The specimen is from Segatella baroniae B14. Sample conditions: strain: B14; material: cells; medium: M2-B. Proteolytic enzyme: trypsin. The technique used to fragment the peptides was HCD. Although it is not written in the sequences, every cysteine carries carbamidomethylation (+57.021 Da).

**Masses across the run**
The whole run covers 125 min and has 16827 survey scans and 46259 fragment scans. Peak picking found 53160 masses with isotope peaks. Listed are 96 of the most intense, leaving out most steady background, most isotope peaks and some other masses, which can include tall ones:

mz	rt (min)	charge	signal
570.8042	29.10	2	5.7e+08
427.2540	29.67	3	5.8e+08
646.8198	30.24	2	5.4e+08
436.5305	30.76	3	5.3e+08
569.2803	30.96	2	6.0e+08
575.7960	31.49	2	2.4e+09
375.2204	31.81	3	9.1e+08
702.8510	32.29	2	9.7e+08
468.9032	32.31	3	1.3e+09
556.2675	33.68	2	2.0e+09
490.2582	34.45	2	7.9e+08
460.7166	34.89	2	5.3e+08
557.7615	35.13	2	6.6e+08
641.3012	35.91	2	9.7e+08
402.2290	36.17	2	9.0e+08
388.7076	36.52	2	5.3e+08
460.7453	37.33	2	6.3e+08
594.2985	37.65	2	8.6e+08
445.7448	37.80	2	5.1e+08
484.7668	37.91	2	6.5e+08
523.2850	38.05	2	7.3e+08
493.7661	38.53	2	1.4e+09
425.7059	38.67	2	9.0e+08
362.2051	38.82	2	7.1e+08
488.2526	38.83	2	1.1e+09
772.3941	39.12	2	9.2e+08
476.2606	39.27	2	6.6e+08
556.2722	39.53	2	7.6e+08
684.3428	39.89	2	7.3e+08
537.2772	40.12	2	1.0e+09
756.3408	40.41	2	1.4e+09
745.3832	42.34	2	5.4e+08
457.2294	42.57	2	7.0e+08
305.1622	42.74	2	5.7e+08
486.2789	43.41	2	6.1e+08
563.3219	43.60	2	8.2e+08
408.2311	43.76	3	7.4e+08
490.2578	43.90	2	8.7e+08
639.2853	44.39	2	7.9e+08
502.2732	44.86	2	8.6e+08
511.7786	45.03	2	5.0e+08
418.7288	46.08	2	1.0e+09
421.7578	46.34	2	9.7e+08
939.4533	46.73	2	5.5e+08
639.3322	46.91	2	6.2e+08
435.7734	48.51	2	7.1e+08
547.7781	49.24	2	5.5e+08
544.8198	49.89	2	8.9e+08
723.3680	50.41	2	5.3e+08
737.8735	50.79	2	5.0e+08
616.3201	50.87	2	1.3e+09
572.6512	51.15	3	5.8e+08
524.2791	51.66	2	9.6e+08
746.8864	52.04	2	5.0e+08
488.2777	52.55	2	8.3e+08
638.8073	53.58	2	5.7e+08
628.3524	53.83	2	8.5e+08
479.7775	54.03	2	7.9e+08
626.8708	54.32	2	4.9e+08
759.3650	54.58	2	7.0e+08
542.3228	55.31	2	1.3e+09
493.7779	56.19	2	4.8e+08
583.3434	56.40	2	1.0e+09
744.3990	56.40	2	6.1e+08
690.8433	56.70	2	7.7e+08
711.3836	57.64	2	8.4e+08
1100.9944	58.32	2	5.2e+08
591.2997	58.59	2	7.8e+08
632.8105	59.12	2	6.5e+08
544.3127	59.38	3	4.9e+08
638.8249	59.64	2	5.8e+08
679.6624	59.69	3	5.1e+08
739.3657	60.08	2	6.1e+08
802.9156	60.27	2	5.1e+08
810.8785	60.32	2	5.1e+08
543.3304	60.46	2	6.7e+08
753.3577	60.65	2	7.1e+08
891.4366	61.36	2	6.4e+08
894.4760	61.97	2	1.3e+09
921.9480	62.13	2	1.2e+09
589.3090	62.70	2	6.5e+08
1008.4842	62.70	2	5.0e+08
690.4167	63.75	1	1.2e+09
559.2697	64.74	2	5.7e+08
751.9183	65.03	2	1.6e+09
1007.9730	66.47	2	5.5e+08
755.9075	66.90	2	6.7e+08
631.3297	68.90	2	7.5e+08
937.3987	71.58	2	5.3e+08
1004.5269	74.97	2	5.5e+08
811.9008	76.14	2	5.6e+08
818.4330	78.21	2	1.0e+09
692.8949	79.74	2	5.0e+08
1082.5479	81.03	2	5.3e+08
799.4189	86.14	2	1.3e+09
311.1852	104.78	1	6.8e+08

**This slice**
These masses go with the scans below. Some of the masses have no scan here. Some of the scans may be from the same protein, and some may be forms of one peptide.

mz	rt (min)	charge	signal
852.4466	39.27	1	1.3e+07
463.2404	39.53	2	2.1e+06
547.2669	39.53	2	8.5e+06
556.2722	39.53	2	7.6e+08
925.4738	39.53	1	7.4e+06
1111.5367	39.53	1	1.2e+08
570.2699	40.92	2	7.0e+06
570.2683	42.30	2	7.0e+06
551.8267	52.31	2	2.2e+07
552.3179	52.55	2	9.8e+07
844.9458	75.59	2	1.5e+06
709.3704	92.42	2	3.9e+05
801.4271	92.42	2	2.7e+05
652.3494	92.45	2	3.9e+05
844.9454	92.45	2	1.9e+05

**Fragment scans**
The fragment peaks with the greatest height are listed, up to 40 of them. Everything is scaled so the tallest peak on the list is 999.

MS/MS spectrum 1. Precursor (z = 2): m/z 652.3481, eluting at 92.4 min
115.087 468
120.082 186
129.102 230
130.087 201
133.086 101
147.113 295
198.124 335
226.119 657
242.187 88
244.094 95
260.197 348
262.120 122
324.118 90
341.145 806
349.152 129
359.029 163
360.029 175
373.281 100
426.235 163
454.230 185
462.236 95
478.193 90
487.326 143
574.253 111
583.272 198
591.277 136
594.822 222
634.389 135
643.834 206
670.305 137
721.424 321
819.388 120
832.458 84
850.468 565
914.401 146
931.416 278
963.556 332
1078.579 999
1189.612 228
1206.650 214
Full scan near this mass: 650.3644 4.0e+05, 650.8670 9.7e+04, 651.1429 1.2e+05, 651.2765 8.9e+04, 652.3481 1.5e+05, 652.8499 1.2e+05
Fragment assignments: 147.113: y1, 260.197: y2, 373.281: y3, 487.326: y4, 634.389: y5, 721.424: y6, 850.468: y7, 963.556: y8, 1078.579: y9, 226.119: b2, 341.145: b3, 454.230: b4, 583.272: b5, 670.305: b6, 931.416: b8, 129.102: y1-H2O, 130.087: y1-NH3, 242.187: y2-H2O, 832.458: y7-H2O, 1189.612: y10-NH3, 594.822: y10-H2O^2, 324.118: b3-NH3, 198.124: a2, 426.235: a4, 643.834: prec-NH3^2, 244.094: int(QD), 262.120: int(FN), 349.152: int(SFN), 462.236: int(SFNI), 478.193: int(ESFN), 120.082: imm(F)
Leading candidate: PQDIESFNILK (confidence 0.99)
Protein: Outer membrane protein (PBR_0332, D8DXY3, Segatella baroniae)

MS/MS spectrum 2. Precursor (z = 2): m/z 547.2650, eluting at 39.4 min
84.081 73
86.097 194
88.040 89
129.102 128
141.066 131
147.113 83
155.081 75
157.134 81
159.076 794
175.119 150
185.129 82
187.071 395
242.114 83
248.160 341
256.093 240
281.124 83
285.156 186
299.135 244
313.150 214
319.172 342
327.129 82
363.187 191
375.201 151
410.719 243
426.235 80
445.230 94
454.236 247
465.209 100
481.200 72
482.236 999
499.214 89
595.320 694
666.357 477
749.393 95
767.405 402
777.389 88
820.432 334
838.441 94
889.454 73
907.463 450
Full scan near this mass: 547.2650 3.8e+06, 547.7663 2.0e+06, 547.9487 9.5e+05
Fragment assignments: 175.119: y1, 319.172: y3, 482.236: y4, 595.320: y5, 666.357: y6, 767.405: y7, 838.441: y8, 907.463: y9, 454.236: y9^2, 187.071: b2, 256.093: b3, 327.129: b4, 499.214: b6, 465.209: y4-NH3, 749.393: y7-H2O, 375.201: y7-H2O^2, 820.432: y8-H2O, 410.719: y8-H2O^2, 889.454: y9-H2O, 445.230: y9-H2O^2, 481.200: b6-H2O, 88.040: a1, 159.076: a2, 299.135: a4, 141.066: int(AS[-18.0106]), 157.134: int(AI-CO), 185.129: int(AI), 242.114: int(S[-18.0106]AT), 313.150: int(AS[-18.0106]AT), 86.097: imm(L/I)
Leading candidate: DAS[-18.0106]ATAIYGSR (confidence 0.70); DASAT[-18.0106]AIYGSR (confidence 0.15)
Protein: Outer membrane protein (PBR_0332, D8DXY3, Segatella baroniae)

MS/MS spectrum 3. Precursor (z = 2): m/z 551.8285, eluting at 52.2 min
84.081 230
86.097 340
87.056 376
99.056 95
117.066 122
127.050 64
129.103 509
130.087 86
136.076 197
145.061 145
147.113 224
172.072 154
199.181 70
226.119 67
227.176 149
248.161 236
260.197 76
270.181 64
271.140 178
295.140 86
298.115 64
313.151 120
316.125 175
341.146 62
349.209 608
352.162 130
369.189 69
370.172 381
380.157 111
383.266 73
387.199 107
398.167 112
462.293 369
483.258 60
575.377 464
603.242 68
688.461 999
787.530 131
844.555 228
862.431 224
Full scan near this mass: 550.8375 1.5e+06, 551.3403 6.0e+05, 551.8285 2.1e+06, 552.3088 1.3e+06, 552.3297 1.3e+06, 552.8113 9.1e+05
Fragment assignments: 147.113: y1, 248.161: y2, 349.209: y3, 462.293: y4, 575.377: y5, 688.461: y6, 787.530: y7, 844.555: y8, 145.061: b2, 316.125: b4, 129.103: y1-H2O, 130.087: y1-NH3, 127.050: b2-H2O, 298.115: b4-H2O, 398.167: b5-NH3, 117.066: a2, 172.072: int(NG), 199.181: int(IL-CO), 227.176: int(IL), 270.181: int(GVI), 271.140: int(NGV), 383.266: int(GVIL), 84.081: imm(K-NH3), 86.097: imm(L/I), 87.056: imm(N)
Leading candidate: GSNGVILITTK (confidence 0.50); GSNGVIIITTK (confidence 0.50)
Protein: Outer membrane protein (PBR_0332, D8DXY3, Segatella baroniae)

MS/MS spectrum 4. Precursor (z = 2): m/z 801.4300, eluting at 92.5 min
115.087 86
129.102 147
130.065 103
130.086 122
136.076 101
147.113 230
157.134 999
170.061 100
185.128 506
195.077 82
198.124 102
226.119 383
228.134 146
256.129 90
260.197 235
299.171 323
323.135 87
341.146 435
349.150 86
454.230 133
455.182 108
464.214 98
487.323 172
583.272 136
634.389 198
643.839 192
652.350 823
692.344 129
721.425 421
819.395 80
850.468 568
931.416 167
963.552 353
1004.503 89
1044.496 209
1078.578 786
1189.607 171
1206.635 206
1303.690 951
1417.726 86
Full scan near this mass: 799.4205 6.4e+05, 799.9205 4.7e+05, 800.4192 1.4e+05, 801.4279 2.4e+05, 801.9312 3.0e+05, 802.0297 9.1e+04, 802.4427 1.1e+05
Compared with scan 1, the neutral mass is about 298.16 Da heavier. Shared peaks include scan 1's y1, y2, y4, y5, y6, y7, y8 and y9.
Fragment assignments: 147.113: y1, 260.197: y2, 487.323: y4, 634.389: y5, 721.425: y6, 850.468: y7, 963.552: y8, 1078.578: y9, 1206.635: y10, 1303.690: y11, 652.350: y11^2, 1417.726: y12, 185.128: b2, 299.171: b3, 129.102: y1-H2O, 130.086: y1-NH3, 1189.607: y10-NH3, 643.839: y11-NH3^2, 157.134: a2, 198.124: int(PQ-CO), 226.119: int(PQ), 228.134: int(IN), 341.146: int(PQD), 349.150: int(SFN), 454.230: int(PQDI), 583.272: int(PQDIE)
Leading candidate: AINPQDIESFNILK (confidence 0.99)
Protein: Outer membrane protein (PBR_0332, D8DXY3, Segatella baroniae)

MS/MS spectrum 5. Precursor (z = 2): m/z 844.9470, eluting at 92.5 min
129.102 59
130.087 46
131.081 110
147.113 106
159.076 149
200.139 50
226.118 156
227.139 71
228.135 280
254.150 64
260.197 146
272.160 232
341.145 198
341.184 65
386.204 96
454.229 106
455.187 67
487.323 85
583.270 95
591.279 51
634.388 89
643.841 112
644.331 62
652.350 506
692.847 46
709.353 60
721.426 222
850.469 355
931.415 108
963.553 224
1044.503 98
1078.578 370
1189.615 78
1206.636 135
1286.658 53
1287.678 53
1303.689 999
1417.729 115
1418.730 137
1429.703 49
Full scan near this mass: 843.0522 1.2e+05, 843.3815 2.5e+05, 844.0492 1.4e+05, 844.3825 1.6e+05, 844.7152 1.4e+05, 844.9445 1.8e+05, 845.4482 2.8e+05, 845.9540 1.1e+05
Relative to scan 4, this peptide measures about 87.03 Da heavier. Recurring here: that scan's y6, y7, y8, y9, y10, y11, y11^2 and y12. Moved by the same mass: that scan's b2 to 272.160 (b3 here), b3 to 386.204 (b4 here).
Fragment assignments: 147.113: y1, 260.197: y2, 487.323: y4, 634.388: y5, 721.426: y6, 850.469: y7, 963.553: y8, 1078.578: y9, 1206.636: y10, 1303.689: y11, 652.350: y11^2, 1417.729: y12, 159.076: b2, 272.160: b3, 386.204: b4, 1429.703: b13, 129.102: y1-H2O, 130.087: y1-NH3, 1189.615: y10-NH3, 1286.658: y11-NH3, 643.841: y11-NH3^2, 254.150: b3-H2O, 131.081: a2, 200.139: int(IN-CO), 226.118: int(PQ), 228.135: int(IN), 341.145: int(PQD), 454.229: int(PQDI), 455.187: int(NPQD), 583.270: int(PQDIE), 1418.730: y12 iso1
Leading candidate: SAINPQDIESFNILK (confidence 0.99)
Protein: Outer membrane protein (PBR_0332, D8DXY3, Segatella baroniae)

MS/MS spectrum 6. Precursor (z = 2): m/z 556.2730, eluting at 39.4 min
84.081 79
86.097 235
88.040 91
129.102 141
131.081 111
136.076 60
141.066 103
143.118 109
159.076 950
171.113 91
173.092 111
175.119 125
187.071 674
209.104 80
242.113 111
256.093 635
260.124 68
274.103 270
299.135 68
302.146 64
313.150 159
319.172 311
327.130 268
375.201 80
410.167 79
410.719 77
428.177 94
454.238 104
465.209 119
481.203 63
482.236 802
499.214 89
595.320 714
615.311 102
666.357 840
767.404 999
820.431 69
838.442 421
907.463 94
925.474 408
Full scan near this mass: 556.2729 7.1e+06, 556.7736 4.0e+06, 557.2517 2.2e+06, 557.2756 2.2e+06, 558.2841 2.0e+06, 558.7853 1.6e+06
Fragment assignments: 175.119: y1, 319.172: y3, 482.236: y4, 595.320: y5, 666.357: y6, 767.404: y7, 838.442: y8, 925.474: y9, 187.071: b2, 274.103: b3, 302.146: y3-NH3, 465.209: y4-NH3, 375.201: y7-H2O^2, 820.431: y8-H2O, 410.719: y8-H2O^2, 907.463: y9-H2O, 454.238: y9-H2O^2, 256.093: b3-H2O, 327.130: b4-H2O, 428.177: b5-H2O, 499.214: b6-H2O, 88.040: a1, 159.076: a2, 173.092: int(AT), 242.113: int(SAT-H2O), 260.124: int(SAT), 86.097: imm(L/I), 136.076: imm(Y)
Leading candidate: DASATAIYGSR (confidence 0.99)
Protein: Outer membrane protein (PBR_0332, D8DXY3, Segatella baroniae)

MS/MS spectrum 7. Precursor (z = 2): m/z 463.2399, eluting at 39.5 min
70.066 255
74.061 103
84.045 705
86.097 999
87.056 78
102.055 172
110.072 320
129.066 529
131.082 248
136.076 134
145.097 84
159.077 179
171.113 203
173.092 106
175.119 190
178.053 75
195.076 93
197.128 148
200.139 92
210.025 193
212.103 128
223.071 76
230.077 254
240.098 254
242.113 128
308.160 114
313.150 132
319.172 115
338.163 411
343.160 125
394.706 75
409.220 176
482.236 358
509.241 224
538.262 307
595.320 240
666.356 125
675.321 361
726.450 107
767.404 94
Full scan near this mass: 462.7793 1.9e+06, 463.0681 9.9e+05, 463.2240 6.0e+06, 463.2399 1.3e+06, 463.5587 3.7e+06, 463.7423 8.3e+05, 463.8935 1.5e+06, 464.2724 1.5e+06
Against scan 6, this peptide measures about 186.07 Da lighter. The two peak together, so the shorter may have broken off the longer in the ion source. Shared peaks include scan 6's y1, y3, y4, y5, y6 and y7.
Fragment assignments: 175.119: y1, 319.172: y3, 482.236: y4, 595.320: y5, 666.356: y6, 767.404: y7, 159.077: b2, 242.113: b3-H2O, 313.150: b4-H2O, 131.082: a2, 74.061: imm(T), 86.097: imm(L/I), 136.076: imm(Y)
Leading candidate: SATAIYGSR (confidence 0.99)
Protein: Outer membrane protein (PBR_0332, D8DXY3, Segatella baroniae)

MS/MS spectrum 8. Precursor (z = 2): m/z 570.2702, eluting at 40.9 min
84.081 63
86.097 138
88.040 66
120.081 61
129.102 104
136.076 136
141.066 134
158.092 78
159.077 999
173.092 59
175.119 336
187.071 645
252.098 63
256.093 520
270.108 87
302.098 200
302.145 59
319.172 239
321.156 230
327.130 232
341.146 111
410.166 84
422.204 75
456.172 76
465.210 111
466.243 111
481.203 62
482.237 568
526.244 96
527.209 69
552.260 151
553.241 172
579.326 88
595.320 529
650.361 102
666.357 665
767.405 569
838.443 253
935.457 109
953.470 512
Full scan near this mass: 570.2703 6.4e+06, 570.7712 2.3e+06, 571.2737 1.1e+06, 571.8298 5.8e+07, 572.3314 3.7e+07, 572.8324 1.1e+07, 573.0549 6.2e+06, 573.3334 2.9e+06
Against scan 6, this peptide measures about 27.99 Da heavier. The peaks in common include scan 6's b2, y1, y3, y4, y5, y6, y7 and y8. Moved by the same mass: scan 6's b3 to 302.098, y9 to 953.470.
Fragment assignments: 175.119: y1, 319.172: y3, 482.237: y4, 595.320: y5, 666.357: y6, 767.405: y7, 838.443: y8, 953.470: y9, 187.071: b2, 302.098: b3, 158.092: y1-NH3, 302.145: y3-NH3, 465.210: y4-NH3, 935.457: y9-H2O, 456.172: b5-H2O, 527.209: b6-H2O, 88.040: a1, 159.077: a2, 173.092: int(AT), 86.097: imm(L/I), 136.076: imm(Y)
Leading candidate: DAS[+27.9949]ATAIYGSR (confidence 0.90)
Protein: Outer membrane protein (PBR_0332, D8DXY3, Segatella baroniae)

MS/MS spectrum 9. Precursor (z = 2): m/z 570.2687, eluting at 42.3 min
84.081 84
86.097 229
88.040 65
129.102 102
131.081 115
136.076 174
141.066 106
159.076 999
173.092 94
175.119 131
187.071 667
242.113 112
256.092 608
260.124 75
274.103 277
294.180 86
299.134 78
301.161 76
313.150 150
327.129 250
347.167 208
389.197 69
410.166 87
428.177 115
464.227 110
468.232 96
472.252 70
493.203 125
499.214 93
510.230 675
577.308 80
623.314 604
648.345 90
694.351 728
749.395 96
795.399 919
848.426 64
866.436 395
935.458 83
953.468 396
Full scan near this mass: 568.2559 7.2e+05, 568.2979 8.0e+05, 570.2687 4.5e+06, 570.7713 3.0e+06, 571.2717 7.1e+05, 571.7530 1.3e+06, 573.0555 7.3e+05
Same precursor as scan 8. A modification may sit on another residue here, which would move the fragments between the two sites. Shared peaks include that scan's b2, y1 and y9.
Fragment assignments: 175.119: y1, 347.167: y3, 510.230: y4, 623.314: y5, 694.351: y6, 795.399: y7, 866.436: y8, 953.468: y9, 187.071: b2, 274.103: b3, 493.203: y4-NH3, 389.197: y7-H2O^2, 848.426: y8-H2O, 935.458: y9-H2O, 468.232: y9-H2O^2, 256.092: b3-H2O, 327.129: b4-H2O, 428.177: b5-H2O, 499.214: b6-H2O, 88.040: a1, 159.076: a2, 173.092: int(AT), 242.113: int(SAT-H2O), 260.124: int(SAT), 86.097: imm(L/I), 136.076: imm(Y)
Leading candidate: DASATAIYGS[+27.9949]R (confidence 0.90)
Protein: Outer membrane protein (PBR_0332, D8DXY3, Segatella baroniae)

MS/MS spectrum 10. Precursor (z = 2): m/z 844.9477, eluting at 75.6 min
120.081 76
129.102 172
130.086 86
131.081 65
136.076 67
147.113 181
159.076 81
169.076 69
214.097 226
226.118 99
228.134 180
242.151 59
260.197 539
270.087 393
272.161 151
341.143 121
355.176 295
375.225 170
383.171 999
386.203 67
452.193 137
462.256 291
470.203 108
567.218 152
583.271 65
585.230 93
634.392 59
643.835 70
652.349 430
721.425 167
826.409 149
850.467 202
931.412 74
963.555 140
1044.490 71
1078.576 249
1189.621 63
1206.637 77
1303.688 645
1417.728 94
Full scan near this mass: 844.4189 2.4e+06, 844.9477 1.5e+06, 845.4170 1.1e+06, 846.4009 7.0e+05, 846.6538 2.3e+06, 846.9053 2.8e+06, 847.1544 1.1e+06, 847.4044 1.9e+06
The same precursor as scan 5, but 17 min earlier. The peaks in common include that scan's y6, y7, y8, y9, y10, y11, y11^2 and y12.
Fragment assignments: 147.113: y1, 260.197: y2, 634.392: y5, 721.425: y6, 850.467: y7, 963.555: y8, 1078.576: y9, 1206.637: y10, 1303.688: y11, 652.349: y11^2, 1417.728: y12, 159.076: b2, 272.161: b3, 386.203: b4, 129.102: y1-H2O, 130.086: y1-NH3, 643.835: y11-NH3^2, 131.081: a2, 226.118: int(PQ), 228.134: int(IN), 341.143: int(PQD), 583.271: int(PQDIE), 120.081: imm(F)
Leading candidate: SAINPQDIESFNILK (confidence 0.99)
Protein: Outer membrane protein (PBR_0332, D8DXY3, Segatella baroniae)

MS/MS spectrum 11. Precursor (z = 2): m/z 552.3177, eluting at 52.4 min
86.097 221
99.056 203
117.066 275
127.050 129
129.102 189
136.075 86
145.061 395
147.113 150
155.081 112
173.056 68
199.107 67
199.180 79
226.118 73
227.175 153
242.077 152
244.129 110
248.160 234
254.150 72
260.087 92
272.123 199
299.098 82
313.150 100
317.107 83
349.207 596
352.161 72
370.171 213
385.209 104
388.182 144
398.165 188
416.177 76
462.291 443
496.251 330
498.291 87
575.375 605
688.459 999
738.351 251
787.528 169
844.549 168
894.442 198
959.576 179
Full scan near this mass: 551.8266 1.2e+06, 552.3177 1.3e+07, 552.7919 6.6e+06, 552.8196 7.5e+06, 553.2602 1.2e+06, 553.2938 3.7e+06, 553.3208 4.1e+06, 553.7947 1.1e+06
Fragment assignments: 147.113: y1, 248.160: y2, 349.207: y3, 462.291: y4, 575.375: y5, 688.459: y6, 787.528: y7, 844.549: y8, 959.576: y9, 145.061: b2, 260.087: b3, 317.107: b4, 416.177: b5, 129.102: y1-H2O, 127.050: b2-H2O, 242.077: b3-H2O, 299.098: b4-H2O, 398.165: b5-H2O, 117.066: a2, 388.182: a5, 173.056: int(N[+0.9840]G), 199.180: int(IL-CO), 227.175: int(IL), 272.123: int(N[+0.9840]GV), 385.209: int(N[+0.9840]GVI), 86.097: imm(L/I)
Leading candidate: GSN[+0.9840]GVILITTK (confidence 0.50); GSN[+0.9840]GVIIITTK (confidence 0.50)
Protein: Outer membrane protein (PBR_0332, D8DXY3, Segatella baroniae)

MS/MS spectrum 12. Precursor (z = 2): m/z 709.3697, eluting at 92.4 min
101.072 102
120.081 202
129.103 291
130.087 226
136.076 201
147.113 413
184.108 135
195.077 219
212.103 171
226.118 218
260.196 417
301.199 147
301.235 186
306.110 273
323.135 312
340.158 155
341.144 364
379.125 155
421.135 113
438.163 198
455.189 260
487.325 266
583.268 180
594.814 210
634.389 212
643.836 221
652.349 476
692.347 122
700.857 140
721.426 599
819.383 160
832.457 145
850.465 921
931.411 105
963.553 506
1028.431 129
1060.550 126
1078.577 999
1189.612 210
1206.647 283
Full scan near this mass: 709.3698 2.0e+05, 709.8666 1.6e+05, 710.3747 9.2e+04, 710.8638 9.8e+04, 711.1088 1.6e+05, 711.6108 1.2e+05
Compared with scan 1, this peptide measures about 114.04 Da heavier. Recurring here: that scan's y1, y2, y4, y5, y6, y7, y8 and y9. Moved by the same mass: that scan's b2 to 340.158 (b3 here), b3 to 455.189 (b4 here).
Fragment assignments: 147.113: y1, 260.196: y2, 487.325: y4, 634.389: y5, 721.426: y6, 850.465: y7, 963.553: y8, 1078.577: y9, 1206.647: y10, 652.349: y11^2, 212.103: b2, 340.158: b3, 455.189: b4, 931.411: b8, 129.103: y1-H2O, 130.087: y1-NH3, 832.457: y7-H2O, 1189.612: y10-NH3, 594.814: y10-H2O^2, 643.836: y11-NH3^2, 195.077: b2-NH3, 323.135: b3-NH3, 438.163: b4-NH3, 1028.431: b9-NH3, 184.108: a2, 700.857: prec-NH3^2, 226.118: int(PQ), 341.144: int(PQD), 583.268: int(PQDIE), 101.072: imm(Q), 120.081: imm(F)
Leading candidate: NPQDIESFNILK (confidence 0.99)
Protein: Outer membrane protein (PBR_0332, D8DXY3, Segatella baroniae)

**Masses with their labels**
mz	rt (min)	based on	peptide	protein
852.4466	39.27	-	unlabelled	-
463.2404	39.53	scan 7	SATAIYGSR	Outer membrane protein (D8DXY3)
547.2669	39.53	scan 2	DAS[-18.0106]ATAIYGSR (site uncertain)	Outer membrane protein (D8DXY3)
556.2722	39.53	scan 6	DASATAIYGSR	Outer membrane protein (D8DXY3)
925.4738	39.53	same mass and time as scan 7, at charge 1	SATAIYGSR	Outer membrane protein (D8DXY3)
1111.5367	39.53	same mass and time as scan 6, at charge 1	DASATAIYGSR	Outer membrane protein (D8DXY3)
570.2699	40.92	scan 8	DAS[+27.9949]ATAIYGSR	Outer membrane protein (D8DXY3)
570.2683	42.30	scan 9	DASATAIYGS[+27.9949]R	Outer membrane protein (D8DXY3)
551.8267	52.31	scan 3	GSNGVILITTK (I or L uncertain)	Outer membrane protein (D8DXY3)
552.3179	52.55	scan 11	GSN[+0.9840]GVILITTK (I or L uncertain)	Outer membrane protein (D8DXY3)
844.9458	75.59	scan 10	SAINPQDIESFNILK	Outer membrane protein (D8DXY3)
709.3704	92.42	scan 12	NPQDIESFNILK	Outer membrane protein (D8DXY3)
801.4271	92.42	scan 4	AINPQDIESFNILK	Outer membrane protein (D8DXY3)
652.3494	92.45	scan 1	PQDIESFNILK	Outer membrane protein (D8DXY3)
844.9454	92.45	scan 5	SAINPQDIESFNILK	Outer membrane protein (D8DXY3)

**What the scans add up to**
- Scans 1, 2, 3, 4, 5, 6, 7, 8, 9, 10, 11 and 12: 7 peptides of Outer membrane protein (PBR_0332, D8DXY3, Segatella baroniae). These scans cover residues 202-238 of its 1030 residues.